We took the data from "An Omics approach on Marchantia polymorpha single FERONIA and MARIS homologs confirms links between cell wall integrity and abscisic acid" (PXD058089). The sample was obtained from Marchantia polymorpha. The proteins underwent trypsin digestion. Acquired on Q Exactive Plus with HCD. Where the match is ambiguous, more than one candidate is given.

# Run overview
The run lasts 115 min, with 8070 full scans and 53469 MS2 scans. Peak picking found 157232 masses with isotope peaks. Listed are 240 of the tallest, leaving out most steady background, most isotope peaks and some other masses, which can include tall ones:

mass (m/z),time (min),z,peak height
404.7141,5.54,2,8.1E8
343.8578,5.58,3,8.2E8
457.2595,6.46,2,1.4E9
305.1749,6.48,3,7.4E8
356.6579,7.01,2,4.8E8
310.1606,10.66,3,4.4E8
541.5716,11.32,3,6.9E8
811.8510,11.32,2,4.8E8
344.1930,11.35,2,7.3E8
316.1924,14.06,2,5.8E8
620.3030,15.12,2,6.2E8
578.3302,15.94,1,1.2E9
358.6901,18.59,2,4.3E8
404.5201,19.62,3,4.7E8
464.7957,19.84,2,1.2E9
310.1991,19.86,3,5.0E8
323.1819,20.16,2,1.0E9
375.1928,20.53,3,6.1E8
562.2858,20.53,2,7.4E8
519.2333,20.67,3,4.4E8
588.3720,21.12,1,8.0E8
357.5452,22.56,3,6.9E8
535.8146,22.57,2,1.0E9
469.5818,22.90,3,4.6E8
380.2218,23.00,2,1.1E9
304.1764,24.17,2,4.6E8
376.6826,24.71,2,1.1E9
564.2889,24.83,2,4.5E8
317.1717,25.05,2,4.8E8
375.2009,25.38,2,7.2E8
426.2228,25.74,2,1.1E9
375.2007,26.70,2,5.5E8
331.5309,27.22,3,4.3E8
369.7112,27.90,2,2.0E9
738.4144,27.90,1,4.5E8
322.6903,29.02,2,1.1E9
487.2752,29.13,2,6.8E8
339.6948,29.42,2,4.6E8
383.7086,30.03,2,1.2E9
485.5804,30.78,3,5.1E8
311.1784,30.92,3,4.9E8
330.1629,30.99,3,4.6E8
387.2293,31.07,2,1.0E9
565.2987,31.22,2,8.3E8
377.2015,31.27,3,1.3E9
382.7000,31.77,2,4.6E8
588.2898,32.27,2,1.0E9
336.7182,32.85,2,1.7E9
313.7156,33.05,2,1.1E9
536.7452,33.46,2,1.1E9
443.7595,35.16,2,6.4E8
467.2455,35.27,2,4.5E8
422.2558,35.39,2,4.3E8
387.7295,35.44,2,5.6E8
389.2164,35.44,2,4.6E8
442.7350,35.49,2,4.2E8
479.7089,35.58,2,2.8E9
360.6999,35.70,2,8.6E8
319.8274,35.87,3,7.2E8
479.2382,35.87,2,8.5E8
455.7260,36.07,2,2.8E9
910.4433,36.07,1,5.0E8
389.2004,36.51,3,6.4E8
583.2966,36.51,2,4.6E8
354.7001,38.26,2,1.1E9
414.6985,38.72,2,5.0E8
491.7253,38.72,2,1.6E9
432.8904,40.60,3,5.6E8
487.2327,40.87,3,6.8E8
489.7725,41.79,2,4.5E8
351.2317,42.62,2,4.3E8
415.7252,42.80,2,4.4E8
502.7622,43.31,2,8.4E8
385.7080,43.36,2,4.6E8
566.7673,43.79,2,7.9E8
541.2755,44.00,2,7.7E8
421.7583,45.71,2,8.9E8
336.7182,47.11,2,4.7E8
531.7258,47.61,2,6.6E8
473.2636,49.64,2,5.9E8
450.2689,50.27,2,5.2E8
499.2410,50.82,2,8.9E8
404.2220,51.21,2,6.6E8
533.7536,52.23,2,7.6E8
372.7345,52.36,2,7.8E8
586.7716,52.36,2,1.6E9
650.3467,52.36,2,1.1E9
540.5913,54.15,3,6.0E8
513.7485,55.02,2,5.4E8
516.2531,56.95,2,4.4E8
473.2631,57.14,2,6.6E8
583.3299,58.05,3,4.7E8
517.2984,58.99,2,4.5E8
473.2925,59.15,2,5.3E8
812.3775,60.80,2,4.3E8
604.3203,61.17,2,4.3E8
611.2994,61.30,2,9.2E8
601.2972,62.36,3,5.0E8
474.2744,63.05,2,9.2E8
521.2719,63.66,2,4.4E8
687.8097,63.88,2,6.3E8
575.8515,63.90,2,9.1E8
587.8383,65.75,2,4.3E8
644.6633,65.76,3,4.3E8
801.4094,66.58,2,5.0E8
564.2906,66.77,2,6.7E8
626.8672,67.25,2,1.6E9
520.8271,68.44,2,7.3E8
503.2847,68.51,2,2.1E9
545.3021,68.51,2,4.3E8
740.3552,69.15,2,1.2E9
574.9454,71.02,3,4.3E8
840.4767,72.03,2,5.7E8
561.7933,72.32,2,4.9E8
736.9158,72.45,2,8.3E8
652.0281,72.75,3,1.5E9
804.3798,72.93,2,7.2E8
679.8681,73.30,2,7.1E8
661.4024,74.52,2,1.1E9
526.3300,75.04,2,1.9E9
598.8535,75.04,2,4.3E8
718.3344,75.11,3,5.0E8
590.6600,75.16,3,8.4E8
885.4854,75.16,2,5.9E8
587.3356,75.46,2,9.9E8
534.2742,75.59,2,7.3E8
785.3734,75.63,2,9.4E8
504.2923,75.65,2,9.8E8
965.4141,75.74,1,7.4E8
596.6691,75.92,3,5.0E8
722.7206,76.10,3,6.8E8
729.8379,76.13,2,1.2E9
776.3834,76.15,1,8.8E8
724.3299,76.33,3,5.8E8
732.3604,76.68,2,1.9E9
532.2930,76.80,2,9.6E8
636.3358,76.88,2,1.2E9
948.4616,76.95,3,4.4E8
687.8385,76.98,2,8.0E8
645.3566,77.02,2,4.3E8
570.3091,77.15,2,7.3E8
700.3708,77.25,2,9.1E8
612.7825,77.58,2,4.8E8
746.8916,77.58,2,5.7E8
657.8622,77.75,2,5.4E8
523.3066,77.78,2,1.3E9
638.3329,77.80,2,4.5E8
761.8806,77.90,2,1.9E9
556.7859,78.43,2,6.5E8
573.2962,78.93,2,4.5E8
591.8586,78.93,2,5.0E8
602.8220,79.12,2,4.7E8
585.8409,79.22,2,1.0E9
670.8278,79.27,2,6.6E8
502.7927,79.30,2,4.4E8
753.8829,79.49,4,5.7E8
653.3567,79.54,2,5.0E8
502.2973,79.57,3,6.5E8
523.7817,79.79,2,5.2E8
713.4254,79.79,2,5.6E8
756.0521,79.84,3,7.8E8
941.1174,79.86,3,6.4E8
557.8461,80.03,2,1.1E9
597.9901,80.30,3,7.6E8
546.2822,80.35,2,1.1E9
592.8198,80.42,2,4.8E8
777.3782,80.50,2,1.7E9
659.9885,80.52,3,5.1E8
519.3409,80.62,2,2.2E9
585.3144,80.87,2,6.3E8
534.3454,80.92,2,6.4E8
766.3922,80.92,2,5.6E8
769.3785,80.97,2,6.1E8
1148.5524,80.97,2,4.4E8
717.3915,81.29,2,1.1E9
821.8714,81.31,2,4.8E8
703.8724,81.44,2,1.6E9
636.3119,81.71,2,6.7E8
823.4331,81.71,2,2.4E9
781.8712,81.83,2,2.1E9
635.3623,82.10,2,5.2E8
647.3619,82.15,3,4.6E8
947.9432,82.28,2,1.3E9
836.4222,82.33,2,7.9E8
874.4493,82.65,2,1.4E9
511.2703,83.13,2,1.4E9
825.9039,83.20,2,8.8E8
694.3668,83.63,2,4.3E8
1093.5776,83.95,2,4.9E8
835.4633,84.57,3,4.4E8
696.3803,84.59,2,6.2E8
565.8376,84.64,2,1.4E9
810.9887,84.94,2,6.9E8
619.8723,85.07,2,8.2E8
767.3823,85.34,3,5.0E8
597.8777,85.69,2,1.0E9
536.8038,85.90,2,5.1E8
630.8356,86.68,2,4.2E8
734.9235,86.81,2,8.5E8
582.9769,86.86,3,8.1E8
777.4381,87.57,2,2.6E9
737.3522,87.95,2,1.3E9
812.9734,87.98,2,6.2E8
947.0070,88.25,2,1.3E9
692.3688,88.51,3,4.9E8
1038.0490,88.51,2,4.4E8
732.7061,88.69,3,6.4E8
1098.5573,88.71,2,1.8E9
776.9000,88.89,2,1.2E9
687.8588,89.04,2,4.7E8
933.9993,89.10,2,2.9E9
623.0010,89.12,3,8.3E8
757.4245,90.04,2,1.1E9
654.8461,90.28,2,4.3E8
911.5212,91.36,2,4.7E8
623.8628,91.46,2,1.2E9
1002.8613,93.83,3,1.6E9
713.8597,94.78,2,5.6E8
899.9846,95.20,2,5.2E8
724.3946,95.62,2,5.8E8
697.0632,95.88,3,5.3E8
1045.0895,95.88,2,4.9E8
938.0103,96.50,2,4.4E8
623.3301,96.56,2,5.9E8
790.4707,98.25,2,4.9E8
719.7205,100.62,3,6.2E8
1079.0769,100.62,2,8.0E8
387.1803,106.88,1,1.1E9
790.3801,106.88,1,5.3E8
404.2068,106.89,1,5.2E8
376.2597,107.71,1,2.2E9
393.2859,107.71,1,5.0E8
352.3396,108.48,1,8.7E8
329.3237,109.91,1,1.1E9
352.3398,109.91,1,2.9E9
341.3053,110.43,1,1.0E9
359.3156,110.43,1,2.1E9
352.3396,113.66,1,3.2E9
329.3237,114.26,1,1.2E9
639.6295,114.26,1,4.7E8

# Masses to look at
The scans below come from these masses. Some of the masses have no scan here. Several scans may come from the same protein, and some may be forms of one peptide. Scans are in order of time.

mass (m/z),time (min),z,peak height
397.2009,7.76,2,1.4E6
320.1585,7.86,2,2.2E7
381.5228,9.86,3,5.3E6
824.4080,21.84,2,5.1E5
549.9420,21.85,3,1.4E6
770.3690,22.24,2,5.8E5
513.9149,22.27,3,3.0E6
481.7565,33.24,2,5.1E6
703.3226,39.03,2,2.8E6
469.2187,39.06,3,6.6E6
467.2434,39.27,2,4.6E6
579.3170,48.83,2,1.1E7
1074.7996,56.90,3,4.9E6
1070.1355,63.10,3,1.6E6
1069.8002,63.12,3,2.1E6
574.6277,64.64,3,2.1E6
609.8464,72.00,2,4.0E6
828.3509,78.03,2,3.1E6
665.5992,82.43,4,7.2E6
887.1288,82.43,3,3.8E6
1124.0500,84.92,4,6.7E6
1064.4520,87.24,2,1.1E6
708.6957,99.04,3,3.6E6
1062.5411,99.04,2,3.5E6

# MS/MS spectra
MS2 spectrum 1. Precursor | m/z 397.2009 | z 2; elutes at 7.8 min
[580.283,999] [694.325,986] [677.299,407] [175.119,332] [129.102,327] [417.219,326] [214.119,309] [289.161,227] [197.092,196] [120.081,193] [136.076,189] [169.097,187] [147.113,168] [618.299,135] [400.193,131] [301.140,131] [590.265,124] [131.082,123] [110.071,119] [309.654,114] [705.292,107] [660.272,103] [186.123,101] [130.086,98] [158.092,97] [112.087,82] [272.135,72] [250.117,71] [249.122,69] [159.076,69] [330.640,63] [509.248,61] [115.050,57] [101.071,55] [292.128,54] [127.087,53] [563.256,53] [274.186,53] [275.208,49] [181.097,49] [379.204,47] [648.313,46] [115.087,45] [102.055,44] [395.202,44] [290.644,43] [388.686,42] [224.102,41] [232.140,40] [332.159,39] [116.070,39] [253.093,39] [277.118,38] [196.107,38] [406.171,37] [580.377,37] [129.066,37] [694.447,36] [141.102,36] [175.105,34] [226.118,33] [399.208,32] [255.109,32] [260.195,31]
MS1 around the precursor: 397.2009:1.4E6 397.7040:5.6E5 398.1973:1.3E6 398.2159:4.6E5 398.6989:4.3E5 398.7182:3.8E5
Best candidate: QFTQGGR, 75% / something unlisted, 25%
Source protein: Intraflagellar transport protein 88 (AXG93_3242s1230, A0A176WIR9), if the peptide is right
Ion assignments: 175.119 (y1) | 232.140 (y2) | 289.161 (y3) | 417.219 (y4) | 158.092 (y1-NH3) | 272.135 (y3-NH3) | 399.208 (y4-H2O) | 400.193 (y4-NH3) | 648.313 (y6-NH3) | 101.071 (a1) | 388.686 (prec-NH3²⁺) | 112.087 (Imm-R-NH3) | 120.081 (Imm-F)

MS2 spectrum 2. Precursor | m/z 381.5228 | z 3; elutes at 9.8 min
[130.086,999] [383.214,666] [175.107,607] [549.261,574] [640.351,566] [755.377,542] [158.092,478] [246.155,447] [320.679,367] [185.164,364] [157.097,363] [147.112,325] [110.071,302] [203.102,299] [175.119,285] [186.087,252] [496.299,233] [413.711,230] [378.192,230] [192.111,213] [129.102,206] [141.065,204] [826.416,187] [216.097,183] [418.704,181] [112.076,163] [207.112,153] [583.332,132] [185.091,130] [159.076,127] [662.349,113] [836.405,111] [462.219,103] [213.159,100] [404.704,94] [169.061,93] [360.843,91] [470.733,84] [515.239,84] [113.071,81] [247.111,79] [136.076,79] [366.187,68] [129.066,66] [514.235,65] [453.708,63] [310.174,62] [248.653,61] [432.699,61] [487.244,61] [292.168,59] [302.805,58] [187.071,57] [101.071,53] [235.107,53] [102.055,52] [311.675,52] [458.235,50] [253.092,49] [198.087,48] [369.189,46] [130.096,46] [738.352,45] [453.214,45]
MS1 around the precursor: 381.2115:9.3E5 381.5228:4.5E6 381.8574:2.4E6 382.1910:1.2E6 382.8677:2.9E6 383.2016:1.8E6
Best candidate: TTNADGSIHAR, 99%
Source protein: Cytochrome P450 (AXG93_4332s1080, A0A176W3V8)
Ion assignments: 175.119 (y1) | 246.155 (y2) | 383.214 (y3) | 192.111 (y3²⁺) | 496.299 (y4) | 248.653 (y4²⁺) | 583.332 (y5) | 292.168 (y5²⁺) | 640.351 (y6) | 320.679 (y6²⁺) | 755.377 (y7) | 378.192 (y7²⁺) | 826.416 (y8) | 413.711 (y8²⁺) | 470.733 (y9²⁺) | 203.102 (b2) | 158.092 (y1-NH3) | 366.187 (y3-NH3) | 311.675 (y6-H2O²⁺) | 738.352 (y7-NH3) | 369.189 (y7-H2O²⁺) | 404.704 (y8-H2O²⁺) | 462.219 (y9-NH3²⁺) | 185.091 (b2-H2O) | 175.107 (a2) | 159.076 (int(AD-CO)) | 186.087 (int(NA)) | 187.071 (int(AD)) | 198.087 (int(TN-H2O)) | 216.097 (int(TN)) | 110.071 (Imm-H)

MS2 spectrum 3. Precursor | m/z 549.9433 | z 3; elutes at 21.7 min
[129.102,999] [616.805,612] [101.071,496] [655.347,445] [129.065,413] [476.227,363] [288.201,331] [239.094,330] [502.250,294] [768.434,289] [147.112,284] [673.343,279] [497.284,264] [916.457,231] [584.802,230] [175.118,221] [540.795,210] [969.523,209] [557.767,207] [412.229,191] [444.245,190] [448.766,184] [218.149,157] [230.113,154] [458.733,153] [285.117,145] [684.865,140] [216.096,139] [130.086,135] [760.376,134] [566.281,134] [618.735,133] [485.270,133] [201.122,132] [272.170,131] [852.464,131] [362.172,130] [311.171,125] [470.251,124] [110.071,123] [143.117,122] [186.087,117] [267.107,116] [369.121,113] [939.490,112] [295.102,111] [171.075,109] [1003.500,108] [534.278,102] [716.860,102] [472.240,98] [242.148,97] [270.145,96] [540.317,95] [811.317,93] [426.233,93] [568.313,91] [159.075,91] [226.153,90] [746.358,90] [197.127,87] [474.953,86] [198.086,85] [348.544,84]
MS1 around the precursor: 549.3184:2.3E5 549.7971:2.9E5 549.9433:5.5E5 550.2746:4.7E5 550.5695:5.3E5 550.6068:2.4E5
Best candidate: GASSLTQSPSQKPGM[Oxidation]R, 99%
Source protein: UVR domain-containing protein (AXG93_1040s1440, A0A176VF56)
Ion assignments: 175.118 (y1) | 476.227 (y4) | 916.457 (y8) | 458.733 (y8²⁺) | 1003.500 (y9) | 502.250 (y9²⁺) | 566.281 (y10²⁺) | 616.805 (y11²⁺) | 673.343 (y12²⁺) | 716.860 (y13²⁺) | 760.376 (y14²⁺) | 129.065 (b2) | 216.096 (b3) | 412.229 (y4-CH4SO) | 852.464 (y8-CH4SO) | 939.490 (y9-CH4SO) | 470.251 (y9-CH4SO²⁺) | 534.278 (y10-CH4SO²⁺) | 557.767 (y10-NH3²⁺) | 584.802 (y11-CH4SO²⁺) | 684.865 (y13-CH4SO²⁺) | 198.086 (b3-H2O) | 285.117 (b4-H2O) | 101.071 (a2)

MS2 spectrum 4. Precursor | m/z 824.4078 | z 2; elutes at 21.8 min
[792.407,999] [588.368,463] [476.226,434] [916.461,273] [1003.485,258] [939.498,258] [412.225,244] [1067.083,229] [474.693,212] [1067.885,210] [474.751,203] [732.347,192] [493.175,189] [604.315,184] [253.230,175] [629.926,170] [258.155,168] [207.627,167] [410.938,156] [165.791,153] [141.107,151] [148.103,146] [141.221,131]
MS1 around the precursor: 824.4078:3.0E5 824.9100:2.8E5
The same neutral mass as scan 3, at another charge and at about the same time. Recurring here: that scan's y4, y8 and y9.
Best candidate: GASSLTQSPSQKPGM[Oxidation]R, 90%
Source protein: UVR domain-containing protein (AXG93_1040s1440, A0A176VF56)
Ion assignments: 476.226 (y4) | 604.315 (y5) | 916.461 (y8) | 1003.485 (y9) | 732.347 (b8) | 258.155 (y2-CH4SO) | 412.225 (y4-CH4SO) | 939.498 (y9-CH4SO) | 792.407 (prec-CH4SO²⁺)

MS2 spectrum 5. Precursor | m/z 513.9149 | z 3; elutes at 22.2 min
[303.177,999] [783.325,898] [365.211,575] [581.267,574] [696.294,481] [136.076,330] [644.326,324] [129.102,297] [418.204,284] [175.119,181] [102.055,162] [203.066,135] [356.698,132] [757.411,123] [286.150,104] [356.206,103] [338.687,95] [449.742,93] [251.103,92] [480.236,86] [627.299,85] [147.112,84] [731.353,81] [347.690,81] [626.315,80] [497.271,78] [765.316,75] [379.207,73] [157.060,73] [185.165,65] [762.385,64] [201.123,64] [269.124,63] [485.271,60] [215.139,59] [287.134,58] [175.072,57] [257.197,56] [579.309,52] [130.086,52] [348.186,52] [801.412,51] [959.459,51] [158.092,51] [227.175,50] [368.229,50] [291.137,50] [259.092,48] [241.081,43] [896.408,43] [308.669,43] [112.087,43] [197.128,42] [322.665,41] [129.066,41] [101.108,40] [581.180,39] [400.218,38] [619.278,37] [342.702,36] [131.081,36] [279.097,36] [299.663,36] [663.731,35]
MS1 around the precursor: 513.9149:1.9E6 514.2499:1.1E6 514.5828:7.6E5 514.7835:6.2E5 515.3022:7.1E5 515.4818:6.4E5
Best candidate: KKEEEISDYDQR, 99%
Source protein: UVR domain-containing protein (AXG93_1040s1440, A0A176VF56)
Ion assignments: 175.119 (y1) | 303.177 (y2) | 418.204 (y3) | 581.267 (y4) | 291.137 (y4²⁺) | 696.294 (y5) | 783.325 (y6) | 896.408 (y7) | 257.197 (b2) | 129.102 (b2²⁺) | 644.326 (b5) | 322.665 (b5²⁺) | 757.411 (b6) | 379.207 (b6²⁺) | 959.459 (b8) | 480.236 (b8²⁺) | 619.278 (b10²⁺) | 158.092 (y1-NH3) | 286.150 (y2-NH3) | 765.316 (y6-H2O) | 368.229 (b3-H2O) | 497.271 (b4-H2O) | 626.315 (b5-H2O) | 627.299 (b5-NH3) | 101.108 (a1) | 175.072 (int(SD-CO)) | 201.123 (int(IS)) | 203.066 (int(SD)) | 241.081 (int(EE-H2O)) | 251.103 (int(DY-CO)) | 259.092 (int(EE)) | 279.097 (int(DY)) | 102.055 (Imm-E) | 112.087 (Imm-R-NH3) | 136.076 (Imm-Y)

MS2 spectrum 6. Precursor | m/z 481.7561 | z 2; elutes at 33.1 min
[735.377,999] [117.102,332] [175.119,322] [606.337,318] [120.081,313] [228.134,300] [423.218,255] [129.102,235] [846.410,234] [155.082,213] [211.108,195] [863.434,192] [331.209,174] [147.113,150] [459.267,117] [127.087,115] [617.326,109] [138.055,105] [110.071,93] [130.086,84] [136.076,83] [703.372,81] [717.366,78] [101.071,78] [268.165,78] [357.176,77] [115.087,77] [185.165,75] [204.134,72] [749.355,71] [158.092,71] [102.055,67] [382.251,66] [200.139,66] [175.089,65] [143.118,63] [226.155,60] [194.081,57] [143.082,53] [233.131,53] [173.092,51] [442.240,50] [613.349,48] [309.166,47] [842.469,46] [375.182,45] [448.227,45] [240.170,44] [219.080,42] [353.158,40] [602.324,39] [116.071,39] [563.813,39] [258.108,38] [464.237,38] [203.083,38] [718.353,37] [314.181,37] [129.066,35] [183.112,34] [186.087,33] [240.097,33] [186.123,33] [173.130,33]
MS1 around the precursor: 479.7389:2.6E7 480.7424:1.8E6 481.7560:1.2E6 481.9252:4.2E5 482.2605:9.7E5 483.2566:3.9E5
Best candidate: VQEFQGVR, 99%
Source protein: Cytochrome P450 (AXG93_4332s1080, A0A176W3V8)
Ion assignments: 175.119 (y1) | 331.209 (y3) | 459.267 (y4) | 606.337 (y5) | 735.377 (y6) | 863.434 (y7) | 228.134 (b2) | 357.176 (b3) | 158.092 (y1-NH3) | 314.181 (y3-NH3) | 442.240 (y4-NH3) | 717.366 (y6-H2O) | 718.353 (y6-NH3) | 846.410 (y7-NH3) | 423.218 (y7-H2O²⁺) | 211.108 (b2-NH3) | 200.139 (a2) | 186.087 (int(QG)) | 240.097 (int(QE-H2O)) | 258.108 (int(QE)) | 101.071 (Imm-Q) | 102.055 (Imm-E) | 120.081 (Imm-F)

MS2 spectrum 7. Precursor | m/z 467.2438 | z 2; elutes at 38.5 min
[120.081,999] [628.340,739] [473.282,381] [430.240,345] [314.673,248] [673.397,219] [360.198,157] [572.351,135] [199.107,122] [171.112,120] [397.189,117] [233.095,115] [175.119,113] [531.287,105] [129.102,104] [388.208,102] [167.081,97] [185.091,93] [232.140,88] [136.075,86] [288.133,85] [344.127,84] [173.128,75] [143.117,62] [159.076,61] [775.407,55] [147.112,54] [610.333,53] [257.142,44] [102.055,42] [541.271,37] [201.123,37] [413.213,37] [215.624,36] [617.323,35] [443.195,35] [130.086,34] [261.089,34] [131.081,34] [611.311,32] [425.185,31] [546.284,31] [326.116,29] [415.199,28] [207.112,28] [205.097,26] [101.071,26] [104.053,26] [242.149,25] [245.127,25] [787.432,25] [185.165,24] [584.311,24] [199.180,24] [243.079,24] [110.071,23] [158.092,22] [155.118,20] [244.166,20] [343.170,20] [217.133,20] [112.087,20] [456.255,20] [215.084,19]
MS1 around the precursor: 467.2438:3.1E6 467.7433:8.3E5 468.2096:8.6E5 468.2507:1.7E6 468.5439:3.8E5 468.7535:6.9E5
Best candidate: EMTVLQGR, 99%
Source protein: UVR domain-containing protein (AXG93_1040s1440, A0A176VF56)
Ion assignments: 175.119 (y1) | 232.140 (y2) | 360.198 (y3) | 473.282 (y4) | 572.351 (y5) | 673.397 (y6) | 261.089 (b2) | 158.092 (y1-NH3) | 343.170 (y3-NH3) | 456.255 (y4-NH3) | 243.079 (b2-H2O) | 344.127 (b3-H2O) | 443.195 (b4-H2O) | 102.055 (a1) | 233.095 (a2) | 101.071 (Imm-Q) | 104.053 (Imm-M) | 112.087 (Imm-R-NH3)

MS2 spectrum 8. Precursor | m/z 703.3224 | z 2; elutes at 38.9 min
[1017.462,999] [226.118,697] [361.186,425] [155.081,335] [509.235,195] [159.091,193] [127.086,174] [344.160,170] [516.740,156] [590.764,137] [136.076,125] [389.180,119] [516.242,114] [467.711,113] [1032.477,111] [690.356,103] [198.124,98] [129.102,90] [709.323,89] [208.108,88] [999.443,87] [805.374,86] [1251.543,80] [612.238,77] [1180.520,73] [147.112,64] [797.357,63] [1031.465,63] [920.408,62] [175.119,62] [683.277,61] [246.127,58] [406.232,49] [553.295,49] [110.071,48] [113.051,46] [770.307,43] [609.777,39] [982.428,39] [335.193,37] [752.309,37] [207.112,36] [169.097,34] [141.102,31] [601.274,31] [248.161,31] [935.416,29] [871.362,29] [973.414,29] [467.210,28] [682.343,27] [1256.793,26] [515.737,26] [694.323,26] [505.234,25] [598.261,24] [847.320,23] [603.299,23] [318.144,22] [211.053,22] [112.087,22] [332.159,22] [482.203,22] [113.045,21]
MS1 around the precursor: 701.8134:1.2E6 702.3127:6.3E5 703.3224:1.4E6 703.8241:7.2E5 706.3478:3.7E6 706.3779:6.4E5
Best candidate: GPAYPDDHFASTK, 99%
Source protein: Neutral ceramidase (AXG93_3042s1070, A0A176VUQ0)
Ion assignments: 147.112 (y1) | 248.161 (y2) | 335.193 (y3) | 406.232 (y4) | 553.295 (y5) | 690.356 (y6) | 805.374 (y7) | 920.408 (y8) | 1017.462 (y9) | 509.235 (y9²⁺) | 1180.520 (y10) | 590.764 (y10²⁺) | 1251.543 (y11) | 155.081 (b2) | 226.118 (b3) | 389.180 (b4) | 601.274 (b6) | 129.102 (y1-H2O) | 999.443 (y9-H2O) | 208.108 (b3-H2O) | 127.086 (a2) | 198.124 (a3) | 361.186 (a4) | 694.323 (prec-H2O²⁺) | 141.102 (int(PA-CO)) | 169.097 (int(PA)) | 332.159 (int(PAY)) | 612.238 (int(PDDHF)) | 683.277 (int(PDDHFA)) | 110.071 (Imm-H) | 136.076 (Imm-Y)

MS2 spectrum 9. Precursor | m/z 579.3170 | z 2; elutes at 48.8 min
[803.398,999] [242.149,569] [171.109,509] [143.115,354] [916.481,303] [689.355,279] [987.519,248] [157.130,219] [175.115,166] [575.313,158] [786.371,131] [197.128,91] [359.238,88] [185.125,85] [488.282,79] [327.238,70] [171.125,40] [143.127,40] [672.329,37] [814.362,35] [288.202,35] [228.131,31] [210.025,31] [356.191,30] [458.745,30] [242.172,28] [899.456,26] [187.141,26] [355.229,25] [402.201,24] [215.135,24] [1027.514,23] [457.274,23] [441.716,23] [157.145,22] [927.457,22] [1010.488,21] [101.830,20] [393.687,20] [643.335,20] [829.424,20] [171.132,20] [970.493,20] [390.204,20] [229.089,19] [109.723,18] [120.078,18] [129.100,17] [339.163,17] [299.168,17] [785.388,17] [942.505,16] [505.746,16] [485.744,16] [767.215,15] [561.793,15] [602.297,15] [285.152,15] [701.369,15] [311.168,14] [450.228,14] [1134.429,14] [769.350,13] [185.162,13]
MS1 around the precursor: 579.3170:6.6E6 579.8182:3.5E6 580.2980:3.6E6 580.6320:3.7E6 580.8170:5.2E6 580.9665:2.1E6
Best candidate: GLAINNSEAIR, 99%
Source protein: Ubiquitin carboxyl-terminal hydrolase (AXG93_3833s1180, A0A176VJV8)
Ion assignments: 175.115 (y1) | 288.202 (y2) | 359.238 (y3) | 488.282 (y4) | 575.313 (y5) | 689.355 (y6) | 803.398 (y7) | 402.201 (y7²⁺) | 916.481 (y8) | 458.745 (y8²⁺) | 987.519 (y9) | 242.149 (b3) | 355.229 (b4) | 672.329 (y6-NH3) | 785.388 (y7-H2O) | 786.371 (y7-NH3) | 393.687 (y7-NH3²⁺) | 899.456 (y8-NH3) | 450.228 (y8-NH3²⁺) | 970.493 (y9-NH3) | 327.238 (a4) | 299.168 (int(AIN))

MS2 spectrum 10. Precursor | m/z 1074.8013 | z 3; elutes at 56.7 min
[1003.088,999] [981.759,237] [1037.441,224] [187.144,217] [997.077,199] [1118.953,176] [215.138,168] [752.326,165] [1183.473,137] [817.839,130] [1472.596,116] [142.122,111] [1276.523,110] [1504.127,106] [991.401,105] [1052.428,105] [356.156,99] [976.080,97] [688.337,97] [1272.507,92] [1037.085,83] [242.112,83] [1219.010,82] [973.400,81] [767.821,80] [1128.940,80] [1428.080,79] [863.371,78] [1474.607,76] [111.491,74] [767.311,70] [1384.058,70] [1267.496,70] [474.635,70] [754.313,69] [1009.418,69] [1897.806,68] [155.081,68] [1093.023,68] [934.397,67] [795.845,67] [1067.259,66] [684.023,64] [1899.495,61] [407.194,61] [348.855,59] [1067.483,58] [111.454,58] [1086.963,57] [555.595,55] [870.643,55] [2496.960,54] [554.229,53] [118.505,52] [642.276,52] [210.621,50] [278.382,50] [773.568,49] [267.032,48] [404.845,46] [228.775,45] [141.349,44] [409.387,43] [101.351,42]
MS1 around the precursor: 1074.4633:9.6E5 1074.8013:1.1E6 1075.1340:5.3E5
Best candidate: LTPGSNTNAEYGAGYGGHTTGYGNEPTM[Oxidation]MEK via the M+1 peak, 75% / LTPGSNTN[Deamidated]AEYGAGYGGHTTGYGNEPTM[Oxidation]MEK, 10% / something unlisted, 15%
Source protein: Dehydrin (AXG93_625s1060, A0A176VD69)
Ion assignments, taking the likeliest candidate: 407.194 (y3) | 554.229 (y4) | 752.326 (y6) | 1052.428 (y9) | 1272.507 (y11) | 1474.607 (y13) | 863.371 (y16²⁺) | 973.400 (y18²⁺) | 1037.441 (y20²⁺) | 1118.953 (y21²⁺) | 1183.473 (y22²⁺) | 1219.010 (y23²⁺) | 1504.127 (y29²⁺) | 1003.088 (y29³⁺) | 215.138 (b2) | 1086.963 (y21-CH4SO²⁺) | 1267.496 (y24-NH3²⁺) | 187.144 (a2) | 242.112 (int(PGS)) | 356.156 (int(PGSN))

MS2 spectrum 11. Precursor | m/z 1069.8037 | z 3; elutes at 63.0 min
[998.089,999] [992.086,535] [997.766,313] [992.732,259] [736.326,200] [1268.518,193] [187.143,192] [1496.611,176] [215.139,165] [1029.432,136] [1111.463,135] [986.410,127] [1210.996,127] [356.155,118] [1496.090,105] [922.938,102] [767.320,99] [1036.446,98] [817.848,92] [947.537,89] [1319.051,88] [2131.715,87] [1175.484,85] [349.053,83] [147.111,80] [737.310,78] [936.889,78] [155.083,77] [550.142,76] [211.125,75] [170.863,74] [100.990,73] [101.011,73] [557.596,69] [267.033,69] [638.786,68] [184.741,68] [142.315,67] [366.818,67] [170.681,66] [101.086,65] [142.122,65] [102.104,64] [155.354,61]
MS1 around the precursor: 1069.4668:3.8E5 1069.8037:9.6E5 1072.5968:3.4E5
Best candidate: LTPGSNTN[Deamidated]AEYGAGYGGHTTGYGNEPTMMEK via the M+1 peak, 65% / LTPGSNTNAEYGAGYGGHTTGYGNEPTMMEK via the M+2 peak, 20% / something unlisted, 15%
Source protein: Dehydrin (AXG93_625s1060, A0A176VD69)
Ion assignments, taking the likeliest candidate: 147.111 (y1) | 736.326 (y6) | 1036.446 (y9) | 936.889 (y17²⁺) | 1029.432 (y20²⁺) | 1175.484 (y22²⁺) | 1210.996 (y23²⁺) | 1268.518 (y24²⁺) | 1319.051 (y25²⁺) | 1496.611 (y29²⁺) | 215.139 (b2) | 817.848 (y15-H2O²⁺) | 187.143 (a2) | 356.155 (int(PGSN))

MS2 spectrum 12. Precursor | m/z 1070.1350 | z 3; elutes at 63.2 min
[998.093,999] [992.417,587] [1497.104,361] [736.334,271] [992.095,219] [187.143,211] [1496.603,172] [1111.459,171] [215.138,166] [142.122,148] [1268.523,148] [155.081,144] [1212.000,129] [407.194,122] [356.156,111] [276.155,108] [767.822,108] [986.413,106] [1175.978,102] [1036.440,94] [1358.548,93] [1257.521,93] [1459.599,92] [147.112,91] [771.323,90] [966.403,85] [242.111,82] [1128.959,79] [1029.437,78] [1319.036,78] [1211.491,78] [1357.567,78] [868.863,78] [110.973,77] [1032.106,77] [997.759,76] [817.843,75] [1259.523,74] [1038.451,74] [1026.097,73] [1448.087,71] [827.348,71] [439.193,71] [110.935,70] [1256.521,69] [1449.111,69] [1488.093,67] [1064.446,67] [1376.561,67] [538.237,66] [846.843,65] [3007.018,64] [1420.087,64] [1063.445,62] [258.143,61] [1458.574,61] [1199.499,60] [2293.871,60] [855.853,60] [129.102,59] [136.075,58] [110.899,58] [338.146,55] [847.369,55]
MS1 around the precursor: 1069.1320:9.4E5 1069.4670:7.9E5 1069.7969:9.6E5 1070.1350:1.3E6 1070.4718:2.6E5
Best candidate: LTPGSNTNAEYGAGYGGHTTGYGN[Deamidated]EPTMMEK via the M+2 peak, 90%
Source protein: Dehydrin (AXG93_625s1060, A0A176VD69)
Ion assignments: 147.112 (y1) | 276.155 (y2) | 407.194 (y3) | 538.237 (y4) | 736.334 (y6) | 1257.521 (y11) | 1358.548 (y12) | 1459.599 (y13) | 827.348 (y15²⁺) | 855.853 (y16²⁺) | 1111.459 (y21²⁺) | 1175.978 (y22²⁺) | 1211.491 (y23²⁺) | 1268.523 (y24²⁺) | 1319.036 (y25²⁺) | 1448.087 (y28²⁺) | 1496.603 (y29²⁺) | 215.138 (b2) | 129.102 (y1-H2O) | 258.143 (y2-H2O) | 847.369 (y7-H2O) | 846.843 (y16-H2O²⁺) | 992.417 (y19-H2O²⁺) | 1259.523 (y24-H2O²⁺) | 1488.093 (y29-NH3²⁺) | 187.143 (a2) | 1063.445 (prec-H2O³⁺) | 155.081 (int(PG)) | 242.111 (int(PGS)) | 356.156 (int(PGSN)) | 136.075 (Imm-Y) | 1212.000 (y23²⁺ M+1) | 1497.104 (y29²⁺ M+1)

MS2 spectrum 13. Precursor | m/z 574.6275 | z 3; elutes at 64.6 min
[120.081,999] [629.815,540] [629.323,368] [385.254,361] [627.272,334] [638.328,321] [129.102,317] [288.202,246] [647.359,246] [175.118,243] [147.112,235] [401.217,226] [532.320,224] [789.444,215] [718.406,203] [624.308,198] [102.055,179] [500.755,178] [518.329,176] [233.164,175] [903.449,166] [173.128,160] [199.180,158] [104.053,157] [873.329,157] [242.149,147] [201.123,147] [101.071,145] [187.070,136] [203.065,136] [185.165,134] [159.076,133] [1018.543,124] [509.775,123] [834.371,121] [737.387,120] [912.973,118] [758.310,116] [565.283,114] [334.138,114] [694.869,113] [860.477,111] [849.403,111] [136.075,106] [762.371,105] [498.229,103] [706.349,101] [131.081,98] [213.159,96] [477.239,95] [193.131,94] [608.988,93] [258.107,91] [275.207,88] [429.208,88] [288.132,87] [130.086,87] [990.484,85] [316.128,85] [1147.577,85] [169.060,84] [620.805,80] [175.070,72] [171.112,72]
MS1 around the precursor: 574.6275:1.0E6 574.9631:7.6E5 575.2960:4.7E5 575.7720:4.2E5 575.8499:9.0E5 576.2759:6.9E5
Best candidate: EGFIQEGTAAAEGVSKK, 99%
Source protein: RRM domain-containing protein (AXG93_412s1230, A0A176VMV3)
Ion assignments: 147.112 (y1) | 275.207 (y2) | 518.329 (y5) | 718.406 (y7) | 789.444 (y8) | 860.477 (y9) | 1018.543 (y11) | 509.775 (y11²⁺) | 638.328 (y13²⁺) | 694.869 (y14²⁺) | 187.070 (b2) | 334.138 (b3) | 129.102 (y1-H2O) | 130.086 (y1-NH3) | 629.323 (y13-H2O²⁺) | 629.815 (y13-NH3²⁺) | 169.060 (b2-H2O) | 316.128 (b3-H2O) | 429.208 (b4-H2O) | 102.055 (a1) | 159.076 (a2) | 242.149 (int(IQ)) | 258.107 (int(QE)) | 101.071 (Imm-Q) | 120.081 (Imm-F)

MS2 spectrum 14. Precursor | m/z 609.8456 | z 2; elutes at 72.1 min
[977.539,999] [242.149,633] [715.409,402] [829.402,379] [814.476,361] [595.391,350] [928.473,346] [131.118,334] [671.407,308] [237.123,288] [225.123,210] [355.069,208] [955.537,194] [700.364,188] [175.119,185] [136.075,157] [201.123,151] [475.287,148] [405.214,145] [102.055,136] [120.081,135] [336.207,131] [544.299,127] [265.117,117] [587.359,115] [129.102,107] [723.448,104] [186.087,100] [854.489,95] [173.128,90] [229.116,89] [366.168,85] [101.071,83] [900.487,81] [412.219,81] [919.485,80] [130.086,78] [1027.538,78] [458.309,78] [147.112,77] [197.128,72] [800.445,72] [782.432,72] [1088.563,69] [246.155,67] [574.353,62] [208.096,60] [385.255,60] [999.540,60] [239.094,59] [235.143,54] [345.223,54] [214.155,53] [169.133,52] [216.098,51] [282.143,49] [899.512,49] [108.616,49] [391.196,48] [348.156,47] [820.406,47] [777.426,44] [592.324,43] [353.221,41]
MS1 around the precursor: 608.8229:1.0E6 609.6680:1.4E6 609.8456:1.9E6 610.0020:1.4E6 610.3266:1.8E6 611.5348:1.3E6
Best candidate: LQYVQELVAR, 99%
Source protein: UVR domain-containing protein (AXG93_1040s1440, A0A176VF56)
Ion assignments: 175.119 (y1) | 246.155 (y2) | 345.223 (y3) | 458.309 (y4) | 715.409 (y6) | 814.476 (y7) | 977.539 (y8) | 242.149 (b2) | 405.214 (b3) | 1088.563 (y9-NH3) | 544.299 (y9-H2O²⁺) | 225.123 (b2-NH3) | 1027.538 (b9-NH3) | 214.155 (a2) | 391.196 (int(QYV)) | 101.071 (Imm-Q) | 102.055 (Imm-E) | 136.075 (Imm-Y)
Further peaks fit a co-eluting peptide: TYTMQPLPLR (2+), giving 265.117 (b2) | 366.168 (b3) | 385.255 (y3) | 595.391 (y5) | 723.448 (y6) | 854.489 (y7) | 955.537 (y8)

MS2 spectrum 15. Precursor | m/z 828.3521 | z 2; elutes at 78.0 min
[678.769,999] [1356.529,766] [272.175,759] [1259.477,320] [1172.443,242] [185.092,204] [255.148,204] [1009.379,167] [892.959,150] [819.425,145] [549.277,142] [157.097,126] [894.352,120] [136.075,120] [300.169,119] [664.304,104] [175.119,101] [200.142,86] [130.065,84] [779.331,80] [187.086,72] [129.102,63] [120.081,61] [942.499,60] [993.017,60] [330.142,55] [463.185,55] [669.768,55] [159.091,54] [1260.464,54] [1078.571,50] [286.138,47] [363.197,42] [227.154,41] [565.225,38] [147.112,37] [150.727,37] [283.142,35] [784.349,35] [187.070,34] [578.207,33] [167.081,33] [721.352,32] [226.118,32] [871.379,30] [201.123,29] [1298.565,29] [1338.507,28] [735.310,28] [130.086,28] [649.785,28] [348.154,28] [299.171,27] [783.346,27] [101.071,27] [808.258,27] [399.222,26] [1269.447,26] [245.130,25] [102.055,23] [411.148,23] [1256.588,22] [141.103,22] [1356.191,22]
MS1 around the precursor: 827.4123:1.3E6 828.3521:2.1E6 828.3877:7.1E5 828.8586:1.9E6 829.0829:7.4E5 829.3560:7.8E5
Best candidate: WIPSYDDDDWSTR, 99%
Source protein: Neutral ceramidase (AXG93_3042s1070, A0A176VUQ0)
Ion assignments: 175.119 (y1) | 363.197 (y3) | 549.277 (y4) | 664.304 (y5) | 779.331 (y6) | 894.352 (y7) | 1009.379 (y8) | 1172.443 (y9) | 1259.477 (y10) | 1356.529 (y11) | 678.769 (y11²⁺) | 735.310 (y12²⁺) | 300.169 (b2) | 578.207 (y9-NH3²⁺) | 1338.507 (y11-H2O) | 669.768 (y11-H2O²⁺) | 272.175 (a2) | 157.097 (int(PS-CO)) | 167.081 (int(PS-H2O)) | 185.092 (int(PS)) | 330.142 (int(PSY-H2O)) | 348.154 (int(PSY)) | 136.075 (Imm-Y) | 159.091 (Imm-W)

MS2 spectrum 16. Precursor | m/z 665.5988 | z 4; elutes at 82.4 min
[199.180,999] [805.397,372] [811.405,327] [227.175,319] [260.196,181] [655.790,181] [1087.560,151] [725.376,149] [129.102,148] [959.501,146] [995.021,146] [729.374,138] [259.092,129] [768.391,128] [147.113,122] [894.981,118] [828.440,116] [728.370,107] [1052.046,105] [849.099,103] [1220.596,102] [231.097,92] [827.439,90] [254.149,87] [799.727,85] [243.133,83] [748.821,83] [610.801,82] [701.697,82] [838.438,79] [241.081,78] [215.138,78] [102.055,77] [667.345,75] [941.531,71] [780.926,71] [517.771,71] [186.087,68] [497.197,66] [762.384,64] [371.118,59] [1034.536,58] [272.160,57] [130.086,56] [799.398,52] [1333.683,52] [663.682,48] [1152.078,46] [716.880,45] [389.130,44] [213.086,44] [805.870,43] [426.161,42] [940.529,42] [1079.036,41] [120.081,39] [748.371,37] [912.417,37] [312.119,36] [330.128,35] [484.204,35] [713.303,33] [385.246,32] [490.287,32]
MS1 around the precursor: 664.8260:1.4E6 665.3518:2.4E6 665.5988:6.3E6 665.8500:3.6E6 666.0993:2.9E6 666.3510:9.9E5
Best candidate: IIEEANAELDKVIGEGTKEETELK via the M+1 peak, 99%
Source protein: UVR domain-containing protein (AXG93_1040s1440, A0A176VF56)
Ion assignments: 147.113 (y1) | 260.196 (y2) | 490.287 (y4) | 748.371 (y6) | 1034.536 (y9) | 517.771 (y9²⁺) | 1220.596 (y11) | 610.801 (y11²⁺) | 1333.683 (y12) | 667.345 (y12²⁺) | 716.880 (y13²⁺) | 780.926 (y14²⁺) | 838.438 (y15²⁺) | 894.981 (y16²⁺) | 959.501 (y17²⁺) | 995.021 (y18²⁺) | 663.682 (y18³⁺) | 1052.046 (y19²⁺) | 701.697 (y19³⁺) | 1087.560 (y20²⁺) | 725.376 (y20³⁺) | 1152.078 (y21²⁺) | 768.391 (y21³⁺) | 811.405 (y22³⁺) | 849.099 (y23³⁺) | 227.175 (b2) | 129.102 (y1-H2O) | 130.086 (y1-NH3) | 199.180 (a2) | 186.087 (int(AN)) | 213.086 (int(ET-H2O)) | 215.138 (int(IE-CO)) | 231.097 (int(ET)) | 241.081 (int(EE-H2O)) | 243.133 (int(IE)) | 259.092 (int(EE)) | 312.119 (int(EEA-H2O)) | 330.128 (int(EEA)) | 102.055 (Imm-E)

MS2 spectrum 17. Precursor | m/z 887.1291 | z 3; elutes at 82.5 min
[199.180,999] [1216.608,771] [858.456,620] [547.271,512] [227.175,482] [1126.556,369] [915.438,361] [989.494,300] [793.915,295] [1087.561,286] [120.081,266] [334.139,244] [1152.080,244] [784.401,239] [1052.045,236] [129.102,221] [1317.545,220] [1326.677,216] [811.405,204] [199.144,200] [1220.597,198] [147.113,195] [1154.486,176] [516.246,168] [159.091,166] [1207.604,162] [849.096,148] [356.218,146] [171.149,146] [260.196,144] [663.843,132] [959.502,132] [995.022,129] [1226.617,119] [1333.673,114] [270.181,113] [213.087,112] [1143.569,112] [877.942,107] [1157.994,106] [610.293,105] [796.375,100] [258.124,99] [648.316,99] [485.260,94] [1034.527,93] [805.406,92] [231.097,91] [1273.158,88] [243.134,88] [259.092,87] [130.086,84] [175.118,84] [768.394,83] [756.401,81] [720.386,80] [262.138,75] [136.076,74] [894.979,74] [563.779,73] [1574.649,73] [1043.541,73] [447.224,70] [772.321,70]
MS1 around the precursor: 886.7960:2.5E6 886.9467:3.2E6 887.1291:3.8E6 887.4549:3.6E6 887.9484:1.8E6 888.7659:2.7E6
Best candidate: IIEEANAELDKVIGEGTKEETELK via the M+1 peak, 99%
Source protein: UVR domain-containing protein (AXG93_1040s1440, A0A176VF56)
Ion assignments: 147.113 (y1) | 260.196 (y2) | 1034.527 (y9) | 1220.597 (y11) | 1333.673 (y12) | 894.979 (y16²⁺) | 959.502 (y17²⁺) | 995.022 (y18²⁺) | 1052.045 (y19²⁺) | 1087.561 (y20²⁺) | 1152.080 (y21²⁺) | 768.394 (y21³⁺) | 1216.608 (y22²⁺) | 811.405 (y22³⁺) | 849.096 (y23³⁺) | 227.175 (b2) | 356.218 (b3) | 485.260 (b4) | 1226.617 (b11) | 129.102 (y1-H2O) | 130.086 (y1-NH3) | 858.456 (y7-H2O) | 1143.569 (y21-NH3²⁺) | 1207.604 (y22-H2O²⁺) | 1126.556 (b21-H2O²⁺) | 199.180 (a2) | 213.087 (int(ET-H2O)) | 231.097 (int(ET)) | 243.134 (int(IE)) | 259.092 (int(EE)) | 270.181 (int(VIG))

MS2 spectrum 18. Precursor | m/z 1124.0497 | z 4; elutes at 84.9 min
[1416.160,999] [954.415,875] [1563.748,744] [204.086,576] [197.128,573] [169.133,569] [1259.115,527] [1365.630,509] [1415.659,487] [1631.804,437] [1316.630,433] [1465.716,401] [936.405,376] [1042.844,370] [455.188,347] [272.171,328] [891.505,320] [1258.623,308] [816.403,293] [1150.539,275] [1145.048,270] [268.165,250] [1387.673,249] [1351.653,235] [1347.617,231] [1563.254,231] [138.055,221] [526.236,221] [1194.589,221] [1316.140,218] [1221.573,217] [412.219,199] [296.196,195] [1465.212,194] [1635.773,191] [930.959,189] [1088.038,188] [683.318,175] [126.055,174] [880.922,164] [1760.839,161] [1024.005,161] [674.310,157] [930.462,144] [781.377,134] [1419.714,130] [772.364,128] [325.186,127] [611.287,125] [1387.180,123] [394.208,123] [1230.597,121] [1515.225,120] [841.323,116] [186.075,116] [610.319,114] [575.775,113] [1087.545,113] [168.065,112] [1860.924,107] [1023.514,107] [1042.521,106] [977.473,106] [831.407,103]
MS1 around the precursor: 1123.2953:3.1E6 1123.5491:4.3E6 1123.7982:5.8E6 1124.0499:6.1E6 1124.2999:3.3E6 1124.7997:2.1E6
Best candidate: unassigned

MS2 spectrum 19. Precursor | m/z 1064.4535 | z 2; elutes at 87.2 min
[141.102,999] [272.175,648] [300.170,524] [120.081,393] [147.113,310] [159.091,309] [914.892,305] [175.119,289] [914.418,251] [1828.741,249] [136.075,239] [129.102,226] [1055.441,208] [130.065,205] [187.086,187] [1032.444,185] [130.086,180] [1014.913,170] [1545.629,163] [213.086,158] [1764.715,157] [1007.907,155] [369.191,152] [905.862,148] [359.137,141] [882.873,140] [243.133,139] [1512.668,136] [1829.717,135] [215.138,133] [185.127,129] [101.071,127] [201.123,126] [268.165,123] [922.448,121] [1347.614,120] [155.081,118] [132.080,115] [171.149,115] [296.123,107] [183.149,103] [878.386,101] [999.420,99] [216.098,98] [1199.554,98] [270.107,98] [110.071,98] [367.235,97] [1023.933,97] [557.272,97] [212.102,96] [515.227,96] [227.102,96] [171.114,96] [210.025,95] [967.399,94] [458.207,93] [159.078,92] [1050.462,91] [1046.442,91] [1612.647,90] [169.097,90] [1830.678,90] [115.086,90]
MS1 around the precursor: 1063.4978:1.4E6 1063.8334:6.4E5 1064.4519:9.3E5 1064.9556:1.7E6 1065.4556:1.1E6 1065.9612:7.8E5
Best candidate: unidentified

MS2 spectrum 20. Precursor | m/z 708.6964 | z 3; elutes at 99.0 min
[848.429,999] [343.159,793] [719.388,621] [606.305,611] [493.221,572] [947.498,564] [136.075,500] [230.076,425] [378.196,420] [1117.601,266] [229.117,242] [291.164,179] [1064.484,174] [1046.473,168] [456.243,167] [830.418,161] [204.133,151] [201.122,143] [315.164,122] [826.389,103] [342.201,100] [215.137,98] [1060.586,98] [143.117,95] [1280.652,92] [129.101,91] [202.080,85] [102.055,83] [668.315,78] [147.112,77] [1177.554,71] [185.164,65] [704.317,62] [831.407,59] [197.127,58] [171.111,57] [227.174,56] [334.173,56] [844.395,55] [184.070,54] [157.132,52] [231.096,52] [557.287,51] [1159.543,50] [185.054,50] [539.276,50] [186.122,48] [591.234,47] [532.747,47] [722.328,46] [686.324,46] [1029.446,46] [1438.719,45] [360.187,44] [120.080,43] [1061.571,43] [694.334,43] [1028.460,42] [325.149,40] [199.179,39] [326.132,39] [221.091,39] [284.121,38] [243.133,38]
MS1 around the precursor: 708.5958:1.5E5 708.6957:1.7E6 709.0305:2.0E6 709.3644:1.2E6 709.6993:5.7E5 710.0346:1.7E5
Best candidate: NDLLTEGTYGLVELLDSSGK, 99%
Source protein: Neutral ceramidase (AXG93_3042s1070, A0A176VUQ0)
Ion assignments: 147.112 (y1) | 204.133 (y2) | 291.164 (y3) | 378.196 (y4) | 493.221 (y5) | 606.305 (y6) | 719.388 (y7) | 848.429 (y8) | 947.498 (y9) | 1060.586 (y10) | 1117.601 (y11) | 1280.652 (y12) | 1438.719 (y14) | 230.076 (b2) | 343.159 (b3) | 456.243 (b4) | 557.287 (b5) | 686.324 (b6) | 844.395 (b8) | 1064.484 (b10) | 1177.554 (b11) | 129.101 (y1-H2O) | 186.122 (y2-H2O) | 360.187 (y4-H2O) | 830.418 (y8-H2O) | 831.407 (y8-NH3) | 325.149 (b3-H2O) | 326.132 (b3-NH3) | 539.276 (b5-H2O) | 668.315 (b6-H2O) | 826.389 (b8-H2O) | 1046.473 (b10-H2O) | 202.080 (a2) | 315.164 (a3) | 143.117 (int(GL-CO)) | 171.111 (int(GL)) | 197.127 (int(LT-H2O)) | 199.179 (int(LL-CO)) | 201.122 (int(DL-CO)) | 215.137 (int(LT)) | 221.091 (int(YG)) | 227.174 (int(LL)) | 229.117 (int(DL)) | 231.096 (int(TE)) | 243.133 (int(EL)) | 334.173 (int(YGL)) | 342.201 (int(DLL)) | 102.055 (Imm-E) | 136.075 (Imm-Y)

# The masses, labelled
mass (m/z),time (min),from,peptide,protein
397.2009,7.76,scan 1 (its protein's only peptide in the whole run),QFTQGGR (uncertain),"Intraflagellar transport protein 88 (A0A176WIR9), if the peptide is right (rests on one peptide)"
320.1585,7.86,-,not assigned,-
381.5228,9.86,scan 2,TTNADGSIHAR,Cytochrome P450 (A0A176W3V8)
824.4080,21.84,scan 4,GASSLTQSPSQKPGM[Oxidation]R,UVR domain-containing protein (A0A176VF56)
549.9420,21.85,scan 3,GASSLTQSPSQKPGM[Oxidation]R,UVR domain-containing protein (A0A176VF56)
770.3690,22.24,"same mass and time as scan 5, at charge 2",KKEEEISDYDQR,UVR domain-containing protein (A0A176VF56)
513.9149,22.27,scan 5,KKEEEISDYDQR,UVR domain-containing protein (A0A176VF56)
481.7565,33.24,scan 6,VQEFQGVR,Cytochrome P450 (A0A176W3V8)
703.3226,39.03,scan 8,GPAYPDDHFASTK,Neutral ceramidase (A0A176VUQ0)
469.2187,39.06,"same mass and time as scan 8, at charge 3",GPAYPDDHFASTK,Neutral ceramidase (A0A176VUQ0)
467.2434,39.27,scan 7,EMTVLQGR,UVR domain-containing protein (A0A176VF56)
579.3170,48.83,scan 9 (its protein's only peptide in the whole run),GLAINNSEAIR,Ubiquitin carboxyl-terminal hydrolase (A0A176VJV8) (rests on one peptide)
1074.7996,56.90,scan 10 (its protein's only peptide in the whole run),LTPGSNTNAEYGAGYGGHTTGYGNEPTM[Oxidation]MEK via the M+1 peak (uncertain),Dehydrin (A0A176VD69) (rests on one peptide)
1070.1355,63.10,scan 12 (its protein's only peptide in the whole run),LTPGSNTNAEYGAGYGGHTTGYGN[Deamidated]EPTMMEK via the M+2 peak,Dehydrin (A0A176VD69) (rests on one peptide)
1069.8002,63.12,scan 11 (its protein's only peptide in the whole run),LTPGSNTN[Deamidated]AEYGAGYGGHTTGYGNEPTMMEK via the M+1 peak (uncertain),Dehydrin (A0A176VD69) (rests on one peptide)
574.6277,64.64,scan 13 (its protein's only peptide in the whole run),EGFIQEGTAAAEGVSKK,RRM domain-containing protein (A0A176VMV3) (rests on one peptide)
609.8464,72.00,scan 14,LQYVQELVAR,UVR domain-containing protein (A0A176VF56)
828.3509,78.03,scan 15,WIPSYDDDDWSTR,Neutral ceramidase (A0A176VUQ0)
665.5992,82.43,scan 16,IIEEANAELDKVIGEGTKEETELK via the M+1 peak,UVR domain-containing protein (A0A176VF56)
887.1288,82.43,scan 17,IIEEANAELDKVIGEGTKEETELK via the M+1 peak,UVR domain-containing protein (A0A176VF56)
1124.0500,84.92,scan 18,not assigned,-
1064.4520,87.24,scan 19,not assigned,-
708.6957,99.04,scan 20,NDLLTEGTYGLVELLDSSGK,Neutral ceramidase (A0A176VUQ0)
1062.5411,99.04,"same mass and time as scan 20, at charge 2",NDLLTEGTYGLVELLDSSGK,Neutral ceramidase (A0A176VUQ0)

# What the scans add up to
- Scans 2 and 6: 2 peptides of Cytochrome P450 (AXG93_4332s1080, A0A176W3V8). These scans cover residues 150-157 and 206-216 of its 527 residues.
- Scans 3, 4, 5, 7, 14, 16 and 17: 5 peptides of UVR domain-containing protein (AXG93_1040s1440, A0A176VF56). These scans cover residues 209-224, 472-489, 639-662 and 685-696 of its 1033 residues.
- Scans 8, 15 and 20: 3 peptides of Neutral ceramidase (AXG93_3042s1070, A0A176VUQ0). These scans cover residues 383-395 and 684-716 of its 775 residues.